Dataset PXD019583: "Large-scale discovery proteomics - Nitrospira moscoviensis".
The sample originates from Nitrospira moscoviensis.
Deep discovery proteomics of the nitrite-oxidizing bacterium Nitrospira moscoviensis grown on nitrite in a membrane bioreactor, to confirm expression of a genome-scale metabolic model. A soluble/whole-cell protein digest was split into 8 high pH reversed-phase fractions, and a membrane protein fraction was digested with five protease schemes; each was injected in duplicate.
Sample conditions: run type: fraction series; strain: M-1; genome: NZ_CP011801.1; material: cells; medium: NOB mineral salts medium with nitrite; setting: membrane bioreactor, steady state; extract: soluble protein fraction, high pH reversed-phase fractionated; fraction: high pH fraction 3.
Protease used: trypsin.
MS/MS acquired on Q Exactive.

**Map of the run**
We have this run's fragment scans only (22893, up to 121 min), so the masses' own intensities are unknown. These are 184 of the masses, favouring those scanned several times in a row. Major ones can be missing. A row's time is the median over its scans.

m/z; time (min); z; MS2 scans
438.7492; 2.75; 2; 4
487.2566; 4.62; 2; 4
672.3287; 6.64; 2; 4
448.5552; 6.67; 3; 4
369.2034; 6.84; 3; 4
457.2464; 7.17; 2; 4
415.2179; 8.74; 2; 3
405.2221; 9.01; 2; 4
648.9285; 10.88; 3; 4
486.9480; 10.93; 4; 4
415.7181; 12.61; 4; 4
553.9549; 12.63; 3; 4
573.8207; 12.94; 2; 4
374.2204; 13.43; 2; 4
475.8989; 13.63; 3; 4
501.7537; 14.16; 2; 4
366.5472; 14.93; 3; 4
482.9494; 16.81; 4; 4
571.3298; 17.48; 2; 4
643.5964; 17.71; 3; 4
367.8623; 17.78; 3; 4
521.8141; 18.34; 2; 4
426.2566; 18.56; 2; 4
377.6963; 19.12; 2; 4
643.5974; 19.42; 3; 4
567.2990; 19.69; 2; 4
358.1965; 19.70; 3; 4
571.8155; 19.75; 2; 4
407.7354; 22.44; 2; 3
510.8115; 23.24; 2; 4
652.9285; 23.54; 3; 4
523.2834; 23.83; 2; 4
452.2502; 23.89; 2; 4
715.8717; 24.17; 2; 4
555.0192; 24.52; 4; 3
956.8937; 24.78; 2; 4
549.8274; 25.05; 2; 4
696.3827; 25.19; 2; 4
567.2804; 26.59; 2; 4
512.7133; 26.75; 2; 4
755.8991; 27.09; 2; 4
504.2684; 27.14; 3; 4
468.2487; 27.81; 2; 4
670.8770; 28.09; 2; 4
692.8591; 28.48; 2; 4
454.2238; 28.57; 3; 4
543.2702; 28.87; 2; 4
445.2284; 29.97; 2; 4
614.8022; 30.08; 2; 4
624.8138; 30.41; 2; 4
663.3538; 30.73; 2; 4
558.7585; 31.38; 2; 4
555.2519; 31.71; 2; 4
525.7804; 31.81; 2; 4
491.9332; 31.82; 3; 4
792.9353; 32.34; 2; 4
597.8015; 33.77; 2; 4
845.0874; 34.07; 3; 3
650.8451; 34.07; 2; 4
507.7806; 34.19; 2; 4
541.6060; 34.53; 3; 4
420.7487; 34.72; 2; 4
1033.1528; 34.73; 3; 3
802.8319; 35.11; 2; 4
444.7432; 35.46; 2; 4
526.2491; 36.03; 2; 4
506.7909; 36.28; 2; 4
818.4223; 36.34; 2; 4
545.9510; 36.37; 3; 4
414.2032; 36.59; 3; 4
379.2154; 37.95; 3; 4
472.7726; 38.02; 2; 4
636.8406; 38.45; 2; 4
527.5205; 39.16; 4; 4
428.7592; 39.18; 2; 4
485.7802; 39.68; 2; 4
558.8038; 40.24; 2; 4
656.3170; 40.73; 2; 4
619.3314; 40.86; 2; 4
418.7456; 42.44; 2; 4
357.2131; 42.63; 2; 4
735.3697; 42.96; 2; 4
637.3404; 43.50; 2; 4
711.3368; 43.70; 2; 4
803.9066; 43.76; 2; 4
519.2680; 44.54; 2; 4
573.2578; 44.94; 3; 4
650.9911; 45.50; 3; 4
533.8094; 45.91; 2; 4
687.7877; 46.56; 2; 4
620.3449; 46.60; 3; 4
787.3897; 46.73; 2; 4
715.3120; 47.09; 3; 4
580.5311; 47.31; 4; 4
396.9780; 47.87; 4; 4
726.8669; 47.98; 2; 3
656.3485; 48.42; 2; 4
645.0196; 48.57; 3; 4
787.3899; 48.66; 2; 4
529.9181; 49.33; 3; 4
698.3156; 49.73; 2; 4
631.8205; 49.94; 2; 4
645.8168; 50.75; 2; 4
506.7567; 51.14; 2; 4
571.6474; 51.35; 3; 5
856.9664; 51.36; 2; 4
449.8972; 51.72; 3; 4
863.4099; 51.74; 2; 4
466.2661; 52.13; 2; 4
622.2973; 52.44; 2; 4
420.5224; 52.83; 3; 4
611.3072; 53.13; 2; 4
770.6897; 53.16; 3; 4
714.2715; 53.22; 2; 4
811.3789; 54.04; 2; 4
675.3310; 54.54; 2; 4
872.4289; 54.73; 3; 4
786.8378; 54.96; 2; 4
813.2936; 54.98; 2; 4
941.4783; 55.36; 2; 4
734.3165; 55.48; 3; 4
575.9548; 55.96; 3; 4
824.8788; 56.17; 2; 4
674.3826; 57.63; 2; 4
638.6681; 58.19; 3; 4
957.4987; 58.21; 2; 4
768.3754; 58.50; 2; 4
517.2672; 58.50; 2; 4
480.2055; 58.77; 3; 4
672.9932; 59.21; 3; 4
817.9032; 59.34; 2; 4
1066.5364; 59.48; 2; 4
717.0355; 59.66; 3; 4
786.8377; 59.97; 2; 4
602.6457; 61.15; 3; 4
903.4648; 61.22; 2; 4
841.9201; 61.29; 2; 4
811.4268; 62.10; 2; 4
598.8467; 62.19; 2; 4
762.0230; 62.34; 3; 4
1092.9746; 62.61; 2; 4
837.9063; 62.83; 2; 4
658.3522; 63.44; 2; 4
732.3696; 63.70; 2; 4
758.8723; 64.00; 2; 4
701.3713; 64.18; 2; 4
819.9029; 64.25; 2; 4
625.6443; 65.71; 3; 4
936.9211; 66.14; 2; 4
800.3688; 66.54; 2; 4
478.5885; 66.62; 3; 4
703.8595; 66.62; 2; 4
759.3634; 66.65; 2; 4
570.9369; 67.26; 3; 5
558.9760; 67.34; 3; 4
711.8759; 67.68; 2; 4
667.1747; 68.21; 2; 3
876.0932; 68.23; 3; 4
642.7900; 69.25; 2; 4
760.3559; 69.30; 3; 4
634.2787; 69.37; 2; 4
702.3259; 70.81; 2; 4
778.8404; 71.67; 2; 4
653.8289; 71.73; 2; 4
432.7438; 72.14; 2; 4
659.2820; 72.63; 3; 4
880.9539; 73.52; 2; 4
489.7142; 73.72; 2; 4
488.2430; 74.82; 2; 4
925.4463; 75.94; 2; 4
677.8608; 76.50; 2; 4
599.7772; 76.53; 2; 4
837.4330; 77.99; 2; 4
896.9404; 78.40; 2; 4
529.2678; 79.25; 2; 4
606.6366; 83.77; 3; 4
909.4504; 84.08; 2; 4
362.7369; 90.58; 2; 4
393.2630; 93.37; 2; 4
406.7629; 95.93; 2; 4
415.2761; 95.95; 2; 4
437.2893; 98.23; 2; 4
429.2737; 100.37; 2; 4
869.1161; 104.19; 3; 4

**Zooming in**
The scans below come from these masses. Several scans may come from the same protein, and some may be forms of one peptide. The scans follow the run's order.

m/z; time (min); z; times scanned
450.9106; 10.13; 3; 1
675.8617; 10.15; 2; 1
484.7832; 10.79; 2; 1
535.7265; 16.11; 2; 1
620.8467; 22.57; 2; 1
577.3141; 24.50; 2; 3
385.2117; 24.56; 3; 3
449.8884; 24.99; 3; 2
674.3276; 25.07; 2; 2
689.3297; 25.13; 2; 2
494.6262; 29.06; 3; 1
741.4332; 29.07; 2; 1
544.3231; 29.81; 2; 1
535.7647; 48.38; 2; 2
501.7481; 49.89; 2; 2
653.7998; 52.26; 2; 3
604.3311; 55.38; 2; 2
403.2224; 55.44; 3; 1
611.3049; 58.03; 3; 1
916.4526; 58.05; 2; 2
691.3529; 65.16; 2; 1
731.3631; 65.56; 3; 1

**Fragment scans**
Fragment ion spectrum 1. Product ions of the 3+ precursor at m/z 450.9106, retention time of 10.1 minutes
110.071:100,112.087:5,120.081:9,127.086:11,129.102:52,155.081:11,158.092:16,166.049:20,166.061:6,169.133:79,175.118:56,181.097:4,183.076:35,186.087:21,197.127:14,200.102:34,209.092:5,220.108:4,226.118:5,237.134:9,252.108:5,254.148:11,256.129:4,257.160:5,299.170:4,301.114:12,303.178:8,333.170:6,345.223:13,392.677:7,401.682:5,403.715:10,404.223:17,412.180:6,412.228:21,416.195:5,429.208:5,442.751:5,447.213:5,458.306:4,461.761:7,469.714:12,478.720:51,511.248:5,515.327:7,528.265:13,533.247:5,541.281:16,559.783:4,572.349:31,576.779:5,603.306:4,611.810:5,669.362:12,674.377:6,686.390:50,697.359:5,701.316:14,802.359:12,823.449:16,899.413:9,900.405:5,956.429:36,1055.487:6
Candidate: KNADVHNGGIAVR (prob. 99%)
From: DNA-directed RNA polymerase subunit beta' (rpoC, A0A0K2G9J9)
Explained peaks: y1 +R at 175.118, y3 +AV at 345.223, y4 +I at 458.306, y5 +G at 515.327, y6 +G at 572.349, y7 +N at 686.390, y8 +H at 823.449, y8^2+ at 412.228, y9^2+ +V at 461.761, y12^2+ +NAD at 611.810, b4 at 429.208, b6^2+ +VH at 333.170, b9^2+ +NGG at 447.213, y1-NH3 at 158.092, y2-NH3 at 257.160, y7-NH3 at 669.362, y8-NH3^2+ at 403.715, y12-NH3^2+ at 603.306, b2-NH3 at 226.118, b4-NH3 at 412.180, b5-NH3 at 511.248, b5-NH3^2+ at 256.129, int(GGIA) at 299.170, int(NAD) at 301.114, imm H at 110.071, imm R-NH3 at 112.087
Apparently also in the isolation window: AQPVGPTC[Carbamidomethyl]HTGAR (3+), giving b2 at 200.102, y3 at 303.178, y4 at 404.223, y5 at 541.281, y7 at 802.359, y8 at 899.413, y9 at 956.429

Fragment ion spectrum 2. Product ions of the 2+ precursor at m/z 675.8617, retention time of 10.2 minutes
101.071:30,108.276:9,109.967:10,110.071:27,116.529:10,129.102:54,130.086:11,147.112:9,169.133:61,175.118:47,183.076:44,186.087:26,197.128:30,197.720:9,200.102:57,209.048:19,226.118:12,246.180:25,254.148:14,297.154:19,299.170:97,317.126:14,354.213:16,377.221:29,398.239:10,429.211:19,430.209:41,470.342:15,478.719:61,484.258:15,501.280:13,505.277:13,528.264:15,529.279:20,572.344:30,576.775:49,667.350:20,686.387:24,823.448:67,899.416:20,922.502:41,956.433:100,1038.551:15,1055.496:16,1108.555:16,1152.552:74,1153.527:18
The same neutral mass as scan 1, in a different charge state and at about the same time. Shared peaks include scan 1's b4, y1, y6, y7 and y8.
Candidate: KNADVHNGGIAVR (prob. 90%)
From: DNA-directed RNA polymerase subunit beta' (rpoC, A0A0K2G9J9)
Explained peaks: y1 +R at 175.118, y6 at 572.344, y7 +N at 686.387, y8 +H at 823.448, y9 +V at 922.502, b4 at 429.211, b5 +V at 528.264, b2-NH3 at 226.118, b3-NH3 at 297.154, prec-NH3^2+ at 667.350, imm H at 110.071

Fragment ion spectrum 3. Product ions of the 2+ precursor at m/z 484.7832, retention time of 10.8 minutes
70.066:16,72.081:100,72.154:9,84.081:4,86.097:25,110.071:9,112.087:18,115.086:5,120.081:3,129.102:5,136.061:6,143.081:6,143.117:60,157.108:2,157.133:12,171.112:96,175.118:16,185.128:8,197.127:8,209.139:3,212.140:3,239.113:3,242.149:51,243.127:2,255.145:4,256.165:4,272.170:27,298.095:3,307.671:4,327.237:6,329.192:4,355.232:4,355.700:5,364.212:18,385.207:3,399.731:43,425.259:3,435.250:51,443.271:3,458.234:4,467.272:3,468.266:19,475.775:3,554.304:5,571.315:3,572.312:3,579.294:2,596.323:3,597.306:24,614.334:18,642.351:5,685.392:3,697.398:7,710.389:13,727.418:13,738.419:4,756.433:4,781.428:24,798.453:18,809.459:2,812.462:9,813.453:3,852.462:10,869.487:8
Candidate: VAALEGRPR (prob. 99%)
From: UDP-3-O-acylglucosamine N-acyltransferase (lpxD, A0A0K2GBE5)
Explained peaks: y1 +R at 175.118, y2 +P at 272.170, y5 +EGR at 614.334, y5^2+ at 307.671, y6 +L at 727.418, y6^2+ at 364.212, y7 +A at 798.453, y7^2+ at 399.731, y8 +A at 869.487, y8^2+ at 435.250, b2 +VA at 171.112, b3 +A at 242.149, b4 +L at 355.232, b7 +EGR at 697.398, y1-H2O at 157.108, y2-NH3 at 255.145, y4-NH3 at 468.266, y5-H2O at 596.323, y5-NH3 at 597.306, y6-NH3 at 710.389, y6-NH3^2+ at 355.700, y7-NH3 at 781.428, y8-NH3 at 852.462, a2 at 143.117, a4 at 327.237, prec-H2O^2+ at 475.775, int(AA-CO) at 115.086, int(AA) at 143.081, int(AL-CO) at 157.133, int(AL) at 185.128, int(AAL) at 256.165, int(AALE) at 385.207, imm P at 70.066, imm V at 72.081, imm L/I at 86.097, imm R-NH3 at 112.087

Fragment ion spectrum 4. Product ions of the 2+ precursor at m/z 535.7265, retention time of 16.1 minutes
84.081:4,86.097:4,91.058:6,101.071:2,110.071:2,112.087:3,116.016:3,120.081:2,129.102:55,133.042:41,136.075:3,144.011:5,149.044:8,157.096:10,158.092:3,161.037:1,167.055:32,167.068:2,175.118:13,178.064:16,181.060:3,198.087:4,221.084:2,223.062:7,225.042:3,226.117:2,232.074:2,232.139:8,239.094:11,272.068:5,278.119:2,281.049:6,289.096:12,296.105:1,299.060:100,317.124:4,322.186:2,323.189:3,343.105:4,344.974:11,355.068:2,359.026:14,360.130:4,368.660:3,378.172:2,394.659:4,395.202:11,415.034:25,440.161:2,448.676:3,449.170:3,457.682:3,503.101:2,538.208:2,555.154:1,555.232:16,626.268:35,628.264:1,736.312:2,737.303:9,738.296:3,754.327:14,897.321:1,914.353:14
Candidate: GVC[Carbamidomethyl]QAC[Carbamidomethyl]YGR (prob. 99%)
From: DNA-directed RNA polymerase subunit beta' (rpoC, A0A0K2G9J9)
Explained peaks: y1 +R at 175.118, y2 +G at 232.139, y3 +Y at 395.202, y4 +C[Carbamidomethyl] at 555.232, y4^2+ at 278.119, y5 +A at 626.268, y6 +Q at 754.327, y7 +C[Carbamidomethyl] at 914.353, y7^2+ at 457.682, b2 +GV at 157.096, b3 +C[Carbamidomethyl] at 317.124, y1-NH3 at 158.092, y3-NH3 at 378.172, y4-NH3 at 538.208, y6-NH3 at 737.303, y7-NH3 at 897.321, y7-NH3^2+ at 449.170, a2 at 129.102, int(C[Carbamidomethyl]QA) at 360.130, imm Q at 101.071, imm R-NH3 at 112.087, imm C(cam) at 133.042, imm Y at 136.075

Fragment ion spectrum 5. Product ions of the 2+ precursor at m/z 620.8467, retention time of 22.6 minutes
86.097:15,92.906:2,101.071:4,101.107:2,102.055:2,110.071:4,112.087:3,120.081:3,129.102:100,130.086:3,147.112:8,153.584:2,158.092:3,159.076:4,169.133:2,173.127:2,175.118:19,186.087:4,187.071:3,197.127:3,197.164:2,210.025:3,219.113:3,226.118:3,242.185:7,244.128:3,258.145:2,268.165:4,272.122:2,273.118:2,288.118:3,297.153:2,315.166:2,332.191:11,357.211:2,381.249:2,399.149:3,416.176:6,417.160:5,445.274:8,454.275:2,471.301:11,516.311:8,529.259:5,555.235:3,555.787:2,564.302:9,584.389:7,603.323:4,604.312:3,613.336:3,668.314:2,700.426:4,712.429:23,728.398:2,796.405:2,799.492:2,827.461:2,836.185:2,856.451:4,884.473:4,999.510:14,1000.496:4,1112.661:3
Candidate: IKDGDPVALGQK (prob. 99%)
From: DNA-directed RNA polymerase subunit beta' (rpoC, A0A0K2G9J9)
Explained peaks: y1 +K at 147.112, y3 +GQ at 332.191, y4 +L at 445.274, y5 +A at 516.311, y7 +PV at 712.429, y8 +D at 827.461, y9 +G at 884.473, y10 +D at 999.510, y11^2+ +K at 564.302, b2 +IK at 242.185, b3 +D at 357.211, b5 +GD at 529.259, b8 +PVA at 796.405, y1-H2O at 129.102, y1-NH3 at 130.086, y2-NH3 at 258.145, y3-NH3 at 315.166, y11-NH3^2+ at 555.787, int(PVA) at 268.165, int(PVAL) at 381.249, int(KDGD) at 416.176, imm L/I at 86.097, imm Q at 101.071, imm K at 101.107

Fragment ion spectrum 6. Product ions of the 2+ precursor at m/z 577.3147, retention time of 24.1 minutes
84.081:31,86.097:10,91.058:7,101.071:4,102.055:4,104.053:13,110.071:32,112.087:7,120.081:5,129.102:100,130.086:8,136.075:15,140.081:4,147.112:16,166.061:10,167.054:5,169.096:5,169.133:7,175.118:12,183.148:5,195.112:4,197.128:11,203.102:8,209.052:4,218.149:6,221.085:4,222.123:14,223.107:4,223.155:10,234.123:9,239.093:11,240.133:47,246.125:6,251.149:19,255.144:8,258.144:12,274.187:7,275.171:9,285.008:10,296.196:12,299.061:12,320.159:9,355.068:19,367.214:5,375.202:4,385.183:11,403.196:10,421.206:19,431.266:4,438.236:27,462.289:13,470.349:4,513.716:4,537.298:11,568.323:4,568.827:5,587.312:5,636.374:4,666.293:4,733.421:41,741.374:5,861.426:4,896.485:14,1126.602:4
Candidate: EKYPVVYGAK (prob. 99%)
From: DNA-directed RNA polymerase subunit beta' (rpoC, A0A0K2G9J9)
Explained peaks: y1 +K at 147.112, y2 +A at 218.149, y3 +G at 275.171, y4 +Y at 438.236, y5 +V at 537.298, y6 +V at 636.374, y7 +P at 733.421, y7^2+ at 367.214, y8 +Y at 896.485, b2 +EK at 258.144, b3 +Y at 421.206, y1-H2O at 129.102, y1-NH3 at 130.086, b2-H2O at 240.133, b3-H2O at 403.196, a1 at 102.055, int(PVV) at 296.196, int(VYG) at 320.159, imm K-NH3 at 84.081, imm Y at 136.075

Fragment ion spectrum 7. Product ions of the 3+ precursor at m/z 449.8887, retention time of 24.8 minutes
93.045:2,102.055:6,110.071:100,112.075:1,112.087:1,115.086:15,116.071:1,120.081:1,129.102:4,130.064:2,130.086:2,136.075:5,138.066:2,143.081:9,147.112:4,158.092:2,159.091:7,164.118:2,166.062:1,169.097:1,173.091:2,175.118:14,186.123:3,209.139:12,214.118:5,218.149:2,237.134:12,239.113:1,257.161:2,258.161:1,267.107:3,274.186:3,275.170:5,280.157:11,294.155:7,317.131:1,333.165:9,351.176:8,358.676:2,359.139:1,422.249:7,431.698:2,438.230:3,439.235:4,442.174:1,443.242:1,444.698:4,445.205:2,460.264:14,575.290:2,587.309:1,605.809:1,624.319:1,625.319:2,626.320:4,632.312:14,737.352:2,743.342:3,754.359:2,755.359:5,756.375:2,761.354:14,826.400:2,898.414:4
Candidate: HVNVHEGDWVR (prob. 99%)
From: DNA-directed RNA polymerase subunit beta' (rpoC, A0A0K2G9J9)
Explained peaks: y1 +R at 175.118, y2 +V at 274.186, y3 +W at 460.264, y4 +D at 575.290, y5 +G at 632.312, y6 +E at 761.354, y7 +H at 898.414, b2 +HV at 237.134, b3 +N at 351.176, b5^2+ +VH at 294.155, b6^2+ +E at 358.676, b8^2+ +GD at 444.698, y1-NH3 at 158.092, y2-NH3 at 257.161, y3-NH3 at 443.242, y6-H2O at 743.342, b3-H2O at 333.165, b7-H2O at 755.359, a2 at 209.139, int(VN-CO) at 186.123, int(VN) at 214.118, int(HE-CO) at 239.113, int(HE) at 267.107, imm E at 102.055, imm H at 110.071, imm R-NH3 at 112.087, imm W at 159.091

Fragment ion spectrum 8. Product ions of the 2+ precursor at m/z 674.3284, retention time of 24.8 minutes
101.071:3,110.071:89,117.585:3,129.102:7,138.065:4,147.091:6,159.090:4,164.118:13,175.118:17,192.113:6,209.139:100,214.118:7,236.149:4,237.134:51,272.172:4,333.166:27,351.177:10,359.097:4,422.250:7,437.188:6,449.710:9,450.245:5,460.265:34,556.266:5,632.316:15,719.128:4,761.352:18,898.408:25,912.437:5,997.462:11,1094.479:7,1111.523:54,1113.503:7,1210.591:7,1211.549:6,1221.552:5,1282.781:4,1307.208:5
Same neutral mass as scan 7, in a different charge state and at about the same time. Recurring here: that scan's b2, b3, y1, y3, y5, y6 and y7.
Candidate: HVNVHEGDWVR (prob. 99%)
From: DNA-directed RNA polymerase subunit beta' (rpoC, A0A0K2G9J9)
Explained peaks: y1 +R at 175.118, y3 +WV at 460.265, y5 +GD at 632.316, y6 +E at 761.352, y7 +H at 898.408, y7^2+ at 449.710, y9 +NV at 1111.523, y9^2+ at 556.266, y10 +V at 1210.591, b2 +HV at 237.134, b3 +N at 351.177, b4 +V at 450.245, b3-H2O at 333.166, a2 at 209.139, a4 at 422.250, int(VN) at 214.118, imm H at 110.071, imm W at 159.090

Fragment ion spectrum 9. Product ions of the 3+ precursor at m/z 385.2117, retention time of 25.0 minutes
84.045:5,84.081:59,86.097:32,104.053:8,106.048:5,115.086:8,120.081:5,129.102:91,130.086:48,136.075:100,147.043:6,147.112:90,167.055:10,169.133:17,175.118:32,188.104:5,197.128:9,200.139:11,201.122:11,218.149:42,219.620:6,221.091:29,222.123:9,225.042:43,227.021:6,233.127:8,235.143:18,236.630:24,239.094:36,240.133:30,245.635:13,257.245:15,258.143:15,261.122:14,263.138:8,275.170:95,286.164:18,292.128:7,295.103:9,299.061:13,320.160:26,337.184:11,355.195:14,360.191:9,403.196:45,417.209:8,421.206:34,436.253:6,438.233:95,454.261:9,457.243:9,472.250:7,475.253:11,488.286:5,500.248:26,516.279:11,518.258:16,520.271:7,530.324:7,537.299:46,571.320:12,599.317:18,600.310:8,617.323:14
Same neutral mass as scan 6, at another charge. Recurring here: scan 6's b2, b3, y1, y2, y3, y4 and y5.
Candidate: EKYPVVYGAK (prob. 99%)
From: DNA-directed RNA polymerase subunit beta' (rpoC, A0A0K2G9J9)
Explained peaks: y1 +K at 147.112, y2 +A at 218.149, y3 +G at 275.170, y4 +Y at 438.233, y4^2+ at 219.620, y5 +V at 537.299, b2 +EK at 258.143, b3 +Y at 421.206, b4 +P at 518.258, b5 +V at 617.323, y1-H2O at 129.102, y1-NH3 at 130.086, y2-H2O at 200.139, y2-NH3 at 201.122, y5-NH3 at 520.271, b2-H2O at 240.133, b3-H2O at 403.196, b4-H2O at 500.248, b5-H2O at 599.317, int(PV-CO) at 169.133, int(PV) at 197.128, int(YG) at 221.091, int(YP-CO) at 233.127, int(VY-CO) at 235.143, int(YP) at 261.122, int(VY) at 263.138, int(YGA) at 292.128, int(VYG) at 320.160, int(YPV) at 360.191, int(KYPV) at 488.286, int(PVVYG) at 516.279, imm E-H2O at 84.045, imm K-NH3 at 84.081, imm Y at 136.075

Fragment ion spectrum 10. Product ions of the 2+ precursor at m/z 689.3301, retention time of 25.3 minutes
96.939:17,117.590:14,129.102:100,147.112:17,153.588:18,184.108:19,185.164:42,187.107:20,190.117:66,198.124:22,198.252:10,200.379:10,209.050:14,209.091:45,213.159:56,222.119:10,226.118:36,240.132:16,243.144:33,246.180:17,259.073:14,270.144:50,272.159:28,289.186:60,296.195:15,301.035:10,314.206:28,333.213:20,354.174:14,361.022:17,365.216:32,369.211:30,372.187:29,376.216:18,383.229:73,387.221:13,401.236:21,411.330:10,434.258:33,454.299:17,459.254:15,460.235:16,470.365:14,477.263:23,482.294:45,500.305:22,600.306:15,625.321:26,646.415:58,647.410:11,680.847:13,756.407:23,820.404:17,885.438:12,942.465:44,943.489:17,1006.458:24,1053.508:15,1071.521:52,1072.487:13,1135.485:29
Candidate: NKEGEWVVM[Oxidation]NR (prob. 90%)
From: DNA-directed RNA polymerase subunit beta' (rpoC, A0A0K2G9J9)
Explained peaks: y6 at 820.404, b2 +NK at 243.144, b3 +E at 372.187, b8 at 942.465, y6-CH4SO at 756.407, y9-CH4SO at 1071.521, b2-NH3 at 226.118, b3-H2O at 354.174, b9-NH3 at 1072.487

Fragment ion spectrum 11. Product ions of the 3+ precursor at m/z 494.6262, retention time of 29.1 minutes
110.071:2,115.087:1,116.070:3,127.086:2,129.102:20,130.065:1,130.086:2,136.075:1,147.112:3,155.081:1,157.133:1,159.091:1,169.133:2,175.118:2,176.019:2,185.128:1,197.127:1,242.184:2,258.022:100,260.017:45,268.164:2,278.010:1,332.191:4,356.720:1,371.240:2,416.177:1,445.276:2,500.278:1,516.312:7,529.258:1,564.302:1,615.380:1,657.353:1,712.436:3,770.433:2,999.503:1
Relative to scan 5, this peptide measures about 241.18 Da heavier. Recurring here: scan 5's b2, y1, y3, y4, y5, y7, y10 and y11^2+. Moved by the same mass: scan 5's b5 to 770.433 (b7 here).
Candidate: IKIKDGDPVALGQK (prob. 90%)
From: DNA-directed RNA polymerase subunit beta' (rpoC, A0A0K2G9J9)
Explained peaks: y1 +K at 147.112, y3 +GQ at 332.191, y4 +L at 445.276, y5 +A at 516.312, y6 +V at 615.380, y7 +P at 712.436, y7^2+ at 356.720, y10 +DGD at 999.503, y11^2+ +K at 564.302, b2 +IK at 242.184, b7 at 770.433, y1-H2O at 129.102, y1-NH3 at 130.086, b3-H2O^2+ at 169.133

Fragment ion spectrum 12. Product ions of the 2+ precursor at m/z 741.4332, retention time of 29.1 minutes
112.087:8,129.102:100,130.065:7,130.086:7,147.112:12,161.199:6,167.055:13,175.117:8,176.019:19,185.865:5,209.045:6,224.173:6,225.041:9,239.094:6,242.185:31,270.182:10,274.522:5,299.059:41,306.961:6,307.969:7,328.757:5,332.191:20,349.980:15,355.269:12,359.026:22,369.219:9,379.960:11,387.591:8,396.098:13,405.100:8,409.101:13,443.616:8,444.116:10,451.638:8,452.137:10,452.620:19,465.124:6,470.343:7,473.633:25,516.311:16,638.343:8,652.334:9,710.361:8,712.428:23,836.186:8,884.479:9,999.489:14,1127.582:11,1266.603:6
Same neutral mass as scan 11, in a different charge state and at about the same time. Shared peaks include scan 11's b2, y1, y3, y5 and y7.
Candidate: IKIKDGDPVALGQK (prob. 99%)
From: DNA-directed RNA polymerase subunit beta' (rpoC, A0A0K2G9J9)
Explained peaks: y1 +K at 147.112, y3 +GQ at 332.191, y5 +AL at 516.311, y7 +PV at 712.428, y9 +GD at 884.479, b2 +IK at 242.185, b3 +I at 355.269, y1-H2O at 129.102, y1-NH3 at 130.086, b2-H2O at 224.173

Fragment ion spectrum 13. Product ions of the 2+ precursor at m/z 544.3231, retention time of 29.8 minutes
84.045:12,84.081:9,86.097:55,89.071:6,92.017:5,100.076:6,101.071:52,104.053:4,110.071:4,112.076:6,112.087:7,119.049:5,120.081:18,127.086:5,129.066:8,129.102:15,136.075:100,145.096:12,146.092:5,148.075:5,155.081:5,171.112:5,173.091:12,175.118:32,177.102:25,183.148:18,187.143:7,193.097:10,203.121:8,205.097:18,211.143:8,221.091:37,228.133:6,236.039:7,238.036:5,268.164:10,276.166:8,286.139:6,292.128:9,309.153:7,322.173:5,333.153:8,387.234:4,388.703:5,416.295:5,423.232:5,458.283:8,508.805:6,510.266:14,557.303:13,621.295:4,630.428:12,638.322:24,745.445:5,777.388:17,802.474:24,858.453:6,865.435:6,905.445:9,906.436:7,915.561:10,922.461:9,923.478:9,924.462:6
Candidate: ATLGDTIIKR (prob. 99%)
From: UDP-3-O-acylglucosamine N-acyltransferase (lpxD, A0A0K2GBE5)
Explained peaks: y1 +R at 175.118, y3 +IK at 416.295, y5 +TI at 630.428, y6 +D at 745.445, y7 +G at 802.474, y8 +L at 915.561, y8^2+ at 458.283, y9^2+ +T at 508.805, b2 +AT at 173.091, b2-H2O at 155.081, b3-H2O at 268.164, a2 at 145.096, int(LGD) at 286.139, imm K-NH3 at 84.081, imm L/I at 86.097, imm R-NH3 at 112.087

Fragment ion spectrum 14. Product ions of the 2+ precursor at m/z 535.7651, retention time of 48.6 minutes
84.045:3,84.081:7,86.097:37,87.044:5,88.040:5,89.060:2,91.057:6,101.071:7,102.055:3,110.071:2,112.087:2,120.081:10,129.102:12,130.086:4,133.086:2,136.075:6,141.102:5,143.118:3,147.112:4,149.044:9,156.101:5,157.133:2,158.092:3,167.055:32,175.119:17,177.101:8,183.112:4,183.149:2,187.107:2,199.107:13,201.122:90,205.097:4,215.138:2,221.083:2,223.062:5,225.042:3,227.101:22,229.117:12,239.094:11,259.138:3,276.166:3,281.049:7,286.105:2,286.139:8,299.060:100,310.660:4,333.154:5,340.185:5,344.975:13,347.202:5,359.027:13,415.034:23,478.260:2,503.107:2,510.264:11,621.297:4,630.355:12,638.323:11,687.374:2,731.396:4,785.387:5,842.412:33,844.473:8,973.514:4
Candidate: DIGFQYATR (prob. 99%)
From: DNA-directed RNA polymerase subunit beta' (rpoC, A0A0K2G9J9)
Explained peaks: y1 +R at 175.119, y2 +T at 276.166, y3 +A at 347.202, y4 +Y at 510.264, y5 +Q at 638.323, y6 +F at 785.387, y7 +G at 842.412, b2 +DI at 229.117, b3 +G at 286.139, y1-NH3 at 158.092, y2-NH3 at 259.138, y5-NH3 at 621.297, y5-H2O^2+ at 310.660, a1 at 88.040, a2 at 201.122, int(GF-CO) at 177.101, int(GF) at 205.097, int(GFQ) at 333.154, imm Q-NH3 at 84.045, imm L/I at 86.097, imm Q at 101.071, imm R-NH3 at 112.087, imm F at 120.081, imm Y at 136.075

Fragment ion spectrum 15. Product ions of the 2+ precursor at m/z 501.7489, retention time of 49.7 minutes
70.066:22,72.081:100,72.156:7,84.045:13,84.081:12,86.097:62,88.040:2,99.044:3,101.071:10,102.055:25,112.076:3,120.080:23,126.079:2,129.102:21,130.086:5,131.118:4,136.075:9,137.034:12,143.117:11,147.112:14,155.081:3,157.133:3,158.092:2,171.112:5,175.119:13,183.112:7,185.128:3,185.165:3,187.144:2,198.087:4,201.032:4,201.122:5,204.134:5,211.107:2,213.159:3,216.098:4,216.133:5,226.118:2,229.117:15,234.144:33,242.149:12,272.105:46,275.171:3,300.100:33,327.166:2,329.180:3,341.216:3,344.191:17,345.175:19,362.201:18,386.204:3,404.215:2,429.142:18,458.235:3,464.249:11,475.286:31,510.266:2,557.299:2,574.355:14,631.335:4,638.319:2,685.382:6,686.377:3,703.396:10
Candidate: C[Pyro-carbamidomethyl]GVEVIQSK (prob. 75%)
From: DNA-directed RNA polymerase subunit beta' (rpoC, A0A0K2G9J9), if the peptide is right
Explained peaks: y1 +K at 147.112, y2 +S at 234.144, y3 +Q at 362.201, y4 +I at 475.286, y5 +V at 574.355, y6 +E at 703.396, b2 +C[Pyro-carbamidomethyl]G at 201.032, b3 +V at 300.100, b4 +E at 429.142, y1-H2O at 129.102, y1-NH3 at 130.086, y2-H2O at 216.133, y3-H2O at 344.191, y3-NH3 at 345.175, y6-H2O at 685.382, a3 at 272.105, int(VI-CO) at 185.165, int(QS-H2O) at 198.087, int(VE-CO) at 201.122, int(VE-H2O) at 211.107, int(VI) at 213.159, int(QS) at 216.098, int(VE) at 229.117, int(IQ) at 242.149, int(IQS) at 329.180, int(VIQ) at 341.216, imm V at 72.081, imm E-H2O at 84.045, imm K-NH3 at 84.081, imm L/I at 86.097, imm Q at 101.071, imm E at 102.055

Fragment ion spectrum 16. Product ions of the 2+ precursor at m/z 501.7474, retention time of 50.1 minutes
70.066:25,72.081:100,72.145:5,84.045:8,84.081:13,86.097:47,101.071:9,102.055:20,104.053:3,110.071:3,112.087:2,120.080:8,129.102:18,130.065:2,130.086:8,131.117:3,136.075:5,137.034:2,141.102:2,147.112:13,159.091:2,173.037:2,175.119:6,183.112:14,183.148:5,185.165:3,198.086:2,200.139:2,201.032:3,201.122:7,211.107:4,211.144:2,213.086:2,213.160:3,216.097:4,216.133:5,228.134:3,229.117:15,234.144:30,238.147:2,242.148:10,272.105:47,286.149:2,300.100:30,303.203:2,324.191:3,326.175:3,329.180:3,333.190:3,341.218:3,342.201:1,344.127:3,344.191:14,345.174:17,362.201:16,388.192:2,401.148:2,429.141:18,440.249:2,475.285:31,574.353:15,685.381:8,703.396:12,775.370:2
Candidate: C[Pyro-carbamidomethyl]GVEVIQSK (prob. 75%)
From: DNA-directed RNA polymerase subunit beta' (rpoC, A0A0K2G9J9), if the peptide is right
Explained peaks: y1 +K at 147.112, y2 +S at 234.144, y3 +Q at 362.201, y4 +I at 475.285, y4^2+ at 238.147, y5 +V at 574.353, y6 +E at 703.396, b2 +C[Pyro-carbamidomethyl]G at 201.032, b3 +V at 300.100, b4 +E at 429.141, y1-H2O at 129.102, y1-NH3 at 130.086, y2-H2O at 216.133, y3-H2O at 344.191, y3-NH3 at 345.174, y6-H2O at 685.381, a2 at 173.037, a3 at 272.105, a4 at 401.148, int(VI-CO) at 185.165, int(QS-H2O) at 198.086, int(VE-CO) at 201.122, int(VE-H2O) at 211.107, int(VI) at 213.160, int(QS) at 216.097, int(VE) at 229.117, int(IQ) at 242.148, int(EVI-H2O) at 324.191, int(IQS) at 329.180, int(VIQ) at 341.218, int(EVI) at 342.201, imm V at 72.081, imm E-H2O at 84.045, imm K-NH3 at 84.081, imm L/I at 86.097, imm Q at 101.071, imm E at 102.055

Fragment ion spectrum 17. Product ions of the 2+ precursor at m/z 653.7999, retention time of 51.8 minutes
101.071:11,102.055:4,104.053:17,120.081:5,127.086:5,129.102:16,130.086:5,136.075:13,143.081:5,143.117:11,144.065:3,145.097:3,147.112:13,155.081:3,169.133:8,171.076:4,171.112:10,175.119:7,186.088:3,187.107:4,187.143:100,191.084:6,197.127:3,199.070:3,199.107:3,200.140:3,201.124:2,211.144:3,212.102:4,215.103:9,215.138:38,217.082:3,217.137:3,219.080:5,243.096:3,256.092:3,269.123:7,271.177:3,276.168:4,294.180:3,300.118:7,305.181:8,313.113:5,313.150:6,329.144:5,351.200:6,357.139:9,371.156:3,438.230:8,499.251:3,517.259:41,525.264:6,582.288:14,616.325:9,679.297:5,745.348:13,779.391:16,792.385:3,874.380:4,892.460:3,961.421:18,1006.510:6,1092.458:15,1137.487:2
Candidate: TLMSEYGSSGFK (prob. 99%)
From: DNA-directed RNA polymerase subunit beta' (rpoC, A0A0K2G9J9)
Explained peaks: y1 +K at 147.112, y2 +F at 294.180, y3 +G at 351.200, y4 +S at 438.230, y5 +S at 525.264, y6 +G at 582.288, y7 +Y at 745.348, y8 +E at 874.380, y9 +S at 961.421, y10 +M at 1092.458, b2 +TL at 215.138, y1-H2O at 129.102, y1-NH3 at 130.086, y2-H2O at 276.168, b2-H2O at 197.127, a2 at 187.143, int(MS-CO) at 191.084, int(SE-H2O) at 199.070, int(SE) at 217.082, int(MS) at 219.080, imm E at 102.055, imm M at 104.053, imm F at 120.081, imm Y at 136.075

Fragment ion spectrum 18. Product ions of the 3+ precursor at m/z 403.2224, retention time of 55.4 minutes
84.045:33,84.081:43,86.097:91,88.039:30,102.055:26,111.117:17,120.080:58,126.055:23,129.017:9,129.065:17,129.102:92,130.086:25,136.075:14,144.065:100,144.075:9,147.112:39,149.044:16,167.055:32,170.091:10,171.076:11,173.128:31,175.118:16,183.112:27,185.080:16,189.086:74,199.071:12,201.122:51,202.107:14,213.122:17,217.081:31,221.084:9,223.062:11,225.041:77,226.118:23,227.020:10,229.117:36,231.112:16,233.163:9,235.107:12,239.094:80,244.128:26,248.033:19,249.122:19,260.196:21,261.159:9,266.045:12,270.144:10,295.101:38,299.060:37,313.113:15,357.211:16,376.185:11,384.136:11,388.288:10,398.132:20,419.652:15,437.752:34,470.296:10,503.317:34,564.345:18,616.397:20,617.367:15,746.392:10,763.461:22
Candidate: DTVEFLDKIK (prob. 99%)
From: DNA-directed RNA polymerase subunit beta' (rpoC, A0A0K2G9J9)
Explained peaks: y1 +K at 147.112, y2 +I at 260.196, y3 +K at 388.288, y4 +D at 503.317, y5 +L at 616.397, y6 +F at 763.461, b2 +DT at 217.081, y1-H2O at 129.102, y1-NH3 at 130.086, y7-H2O^2+ at 437.752, b2-H2O at 199.071, a1 at 88.039, a2 at 189.086, int(LDK) at 357.211, int(VEF) at 376.185, int(LDKI) at 470.296, imm E-H2O at 84.045, imm K-NH3 at 84.081, imm L/I at 86.097, imm E at 102.055, imm F at 120.080

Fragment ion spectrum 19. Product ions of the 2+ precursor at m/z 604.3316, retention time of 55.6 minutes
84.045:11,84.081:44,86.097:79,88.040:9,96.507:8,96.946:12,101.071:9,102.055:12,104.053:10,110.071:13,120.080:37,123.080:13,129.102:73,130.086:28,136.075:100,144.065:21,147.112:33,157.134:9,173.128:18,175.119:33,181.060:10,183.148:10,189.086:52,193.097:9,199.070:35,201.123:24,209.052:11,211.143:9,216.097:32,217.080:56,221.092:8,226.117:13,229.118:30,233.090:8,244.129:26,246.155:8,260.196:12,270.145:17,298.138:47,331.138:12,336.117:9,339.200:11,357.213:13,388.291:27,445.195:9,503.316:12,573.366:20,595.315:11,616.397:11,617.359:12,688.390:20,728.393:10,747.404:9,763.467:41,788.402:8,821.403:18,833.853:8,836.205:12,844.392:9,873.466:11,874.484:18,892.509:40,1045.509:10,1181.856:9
Same neutral mass as scan 18, in a different charge state and at about the same time. Recurring here: that scan's b2, y1, y2, y3, y4, y5 and y6.
Candidate: DTVEFLDKIK (prob. 99%)
From: DNA-directed RNA polymerase subunit beta' (rpoC, A0A0K2G9J9)
Explained peaks: y1 +K at 147.112, y2 +I at 260.196, y3 +K at 388.291, y4 +D at 503.316, y5 +L at 616.397, y6 +F at 763.467, y7 +E at 892.509, b2 +DT at 217.080, b4 +VE at 445.195, y1-H2O at 129.102, y1-NH3 at 130.086, b2-H2O at 199.070, b3-H2O at 298.138, a1 at 88.040, a2 at 189.086, prec-H2O^2+ at 595.315, int(LDK) at 357.213, imm E-H2O at 84.045, imm K-NH3 at 84.081, imm L/I at 86.097, imm E at 102.055, imm F at 120.080

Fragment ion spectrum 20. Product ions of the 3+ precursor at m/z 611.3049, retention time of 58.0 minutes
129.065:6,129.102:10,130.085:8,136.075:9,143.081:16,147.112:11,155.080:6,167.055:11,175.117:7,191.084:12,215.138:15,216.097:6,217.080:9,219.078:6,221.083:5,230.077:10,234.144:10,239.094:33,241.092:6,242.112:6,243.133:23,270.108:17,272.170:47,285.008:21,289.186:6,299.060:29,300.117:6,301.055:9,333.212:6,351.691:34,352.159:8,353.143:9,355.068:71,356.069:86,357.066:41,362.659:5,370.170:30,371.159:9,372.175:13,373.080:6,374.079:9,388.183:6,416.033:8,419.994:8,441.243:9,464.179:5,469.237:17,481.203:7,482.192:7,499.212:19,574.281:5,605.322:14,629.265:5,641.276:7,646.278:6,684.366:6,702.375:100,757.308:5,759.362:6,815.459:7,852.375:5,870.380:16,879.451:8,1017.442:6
Candidate: IEEPGDTQFLPGSQVSK (prob. 99%)
From: DNA-directed RNA polymerase subunit beta' (rpoC, A0A0K2G9J9)
Explained peaks: y1 +K at 147.112, y2 +S at 234.144, y3 +V at 333.212, y6 +GSQ at 605.322, y7 +P at 702.375, y7^2+ at 351.691, y8 +L at 815.459, b2 +IE at 243.133, b3 +E at 372.175, b6 +PGD at 641.276, b8 +TQ at 870.380, b9 +F at 1017.442, y1-H2O at 129.102, y1-NH3 at 130.085, y7-H2O at 684.366, b8-H2O at 852.375, a2 at 215.138, int(PGS) at 242.112, int(PGD) at 270.108, int(PGSQ) at 370.170, int(PGSQV) at 469.237, int(PGDTQ) at 499.212, int(PGDTQF) at 646.278

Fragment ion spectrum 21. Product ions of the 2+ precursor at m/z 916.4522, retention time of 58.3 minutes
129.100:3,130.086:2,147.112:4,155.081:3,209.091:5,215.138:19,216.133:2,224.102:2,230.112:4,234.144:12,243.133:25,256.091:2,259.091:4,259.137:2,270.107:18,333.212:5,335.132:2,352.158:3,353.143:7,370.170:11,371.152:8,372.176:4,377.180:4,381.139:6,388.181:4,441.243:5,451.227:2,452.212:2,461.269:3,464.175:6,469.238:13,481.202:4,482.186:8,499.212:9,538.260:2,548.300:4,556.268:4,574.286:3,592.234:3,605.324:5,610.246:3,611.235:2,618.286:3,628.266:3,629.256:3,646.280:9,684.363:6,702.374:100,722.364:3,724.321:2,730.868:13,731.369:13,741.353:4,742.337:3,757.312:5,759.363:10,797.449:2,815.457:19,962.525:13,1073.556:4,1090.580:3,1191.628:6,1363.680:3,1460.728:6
Same neutral mass as scan 20, at another charge and at about the same time. Recurring here: that scan's b2, b3, y1, y2, y3, y6, y7 and y8.
Candidate: IEEPGDTQFLPGSQVSK (prob. 99%)
From: DNA-directed RNA polymerase subunit beta' (rpoC, A0A0K2G9J9)
Explained peaks: y1 +K at 147.112, y2 +S at 234.144, y3 +V at 333.212, y4 +Q at 461.269, y5 +S at 548.300, y6 +G at 605.324, y7 +P at 702.374, y8 +L at 815.457, y9 +F at 962.525, y10 +Q at 1090.580, y11 +T at 1191.628, y13 +GD at 1363.680, y14 +P at 1460.728, y14^2+ at 730.868, b2 +IE at 243.133, b3 +E at 372.176, y1-H2O at 129.100, y1-NH3 at 130.086, y2-H2O at 216.133, y7-H2O at 684.363, y8-H2O at 797.449, y10-NH3 at 1073.556, a2 at 215.138, int(PG) at 155.081, int(TQ) at 230.112, int(EE) at 259.091, int(PGD) at 270.107, int(PGSQ) at 370.170, int(PGDT) at 371.152, int(TQF) at 377.180, int(PGSQV) at 469.238, int(PGDTQ) at 499.212, int(PGSQVS) at 556.268, int(PGDTQF) at 646.280, y14^2+ M+1 at 731.369

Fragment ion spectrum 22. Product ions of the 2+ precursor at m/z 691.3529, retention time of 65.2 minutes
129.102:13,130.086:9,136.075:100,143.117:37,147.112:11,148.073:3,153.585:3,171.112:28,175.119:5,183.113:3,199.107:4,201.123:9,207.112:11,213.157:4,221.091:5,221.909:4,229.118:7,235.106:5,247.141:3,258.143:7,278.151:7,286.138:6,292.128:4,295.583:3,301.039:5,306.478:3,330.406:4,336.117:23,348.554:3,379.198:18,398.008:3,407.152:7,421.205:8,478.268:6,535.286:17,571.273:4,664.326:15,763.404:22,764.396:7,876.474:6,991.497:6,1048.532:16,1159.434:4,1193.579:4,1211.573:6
Candidate: VAYGDIVEGVTMK (prob. 99%)
From: DNA-directed RNA polymerase subunit beta' (rpoC, A0A0K2G9J9)
Explained peaks: y1 +K at 147.112, y2 +M at 278.151, y3 +T at 379.198, y4 +V at 478.268, y5 +G at 535.286, y6 +E at 664.326, y7 +V at 763.404, y8 +I at 876.474, y9 +D at 991.497, y10 +G at 1048.532, y11 +Y at 1211.573, b2 +VA at 171.112, y1-H2O at 129.102, y1-NH3 at 130.086, y11-H2O at 1193.579, a2 at 143.117, int(VT-H2O) at 183.113, int(VT) at 201.123, int(AY-CO) at 207.112, int(IV) at 213.157, int(YG) at 221.091, int(DI) at 229.118, int(AY) at 235.106, int(GVT) at 258.143, int(GDI) at 286.138, int(AYG) at 292.128, int(YGD) at 336.117, int(AYGD) at 407.152, imm Y at 136.075

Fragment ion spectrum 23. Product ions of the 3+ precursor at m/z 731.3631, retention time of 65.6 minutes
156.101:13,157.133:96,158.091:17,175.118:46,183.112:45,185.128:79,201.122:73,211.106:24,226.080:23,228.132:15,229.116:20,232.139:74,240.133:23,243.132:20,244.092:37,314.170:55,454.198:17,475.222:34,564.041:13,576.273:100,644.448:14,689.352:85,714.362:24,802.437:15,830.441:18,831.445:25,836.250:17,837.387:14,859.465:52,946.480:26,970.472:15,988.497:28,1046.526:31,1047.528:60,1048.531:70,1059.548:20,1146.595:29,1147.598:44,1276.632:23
Candidate: EVNEIEKQYAEGLITNGER (prob. 99%)
From: DNA-directed RNA polymerase subunit beta' (rpoC, A0A0K2G9J9)
Explained peaks: y1 +R at 175.118, y4 +NGE at 475.222, y5 +T at 576.273, y6 +I at 689.352, y7 +L at 802.437, y8 +G at 859.465, y9 +E at 988.497, y10 +A at 1059.548, b2 +EV at 229.116, b8 at 970.472, y1-NH3 at 158.091, b2-H2O at 211.106, a2 at 201.122

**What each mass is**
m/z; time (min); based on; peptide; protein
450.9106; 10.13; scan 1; KNADVHNGGIAVR; rpoC
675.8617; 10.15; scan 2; KNADVHNGGIAVR; rpoC
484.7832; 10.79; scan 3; VAALEGRPR; lpxD
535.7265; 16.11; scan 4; GVC[Carbamidomethyl]QAC[Carbamidomethyl]YGR; rpoC
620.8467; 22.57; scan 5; IKDGDPVALGQK; rpoC
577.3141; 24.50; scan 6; EKYPVVYGAK; rpoC
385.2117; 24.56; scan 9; EKYPVVYGAK; rpoC
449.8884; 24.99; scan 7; HVNVHEGDWVR; rpoC
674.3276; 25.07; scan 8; HVNVHEGDWVR; rpoC
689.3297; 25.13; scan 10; NKEGEWVVM[Oxidation]NR; rpoC
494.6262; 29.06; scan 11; IKIKDGDPVALGQK; rpoC
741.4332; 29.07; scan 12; IKIKDGDPVALGQK; rpoC
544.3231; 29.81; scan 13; ATLGDTIIKR; lpxD
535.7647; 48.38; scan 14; DIGFQYATR; rpoC
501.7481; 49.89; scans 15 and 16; C[Pyro-carbamidomethyl]GVEVIQSK (uncertain); rpoC, if the peptide is right
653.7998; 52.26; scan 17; TLMSEYGSSGFK; rpoC
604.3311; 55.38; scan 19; DTVEFLDKIK; rpoC
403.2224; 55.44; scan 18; DTVEFLDKIK; rpoC
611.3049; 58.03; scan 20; IEEPGDTQFLPGSQVSK; rpoC
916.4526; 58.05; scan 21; IEEPGDTQFLPGSQVSK; rpoC
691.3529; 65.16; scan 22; VAYGDIVEGVTMK; rpoC
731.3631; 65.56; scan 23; EVNEIEKQYAEGLITNGER; rpoC

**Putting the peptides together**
- Scans 1, 2, 4, 5, 6, 7, 8, 9, 10, 11, 12, 14, 17, 18, 19, 20, 21, 22 and 23: 13 peptides of DNA-directed RNA polymerase subunit beta' (rpoC, A0A0K2G9J9). These scans cover residues 167-178, 604-622, 648-666, 875-883, 949-972, 987-1010, 1029-1041, 1184-1194 and 1255-1271 of its 1395 residues. Scans 15 and 16 may belong here too.
- Scans 3 and 13: 2 peptides of UDP-3-O-acylglucosamine N-acyltransferase (lpxD, A0A0K2GBE5). These scans cover residues 223-232 and 341-349 of its 363 residues.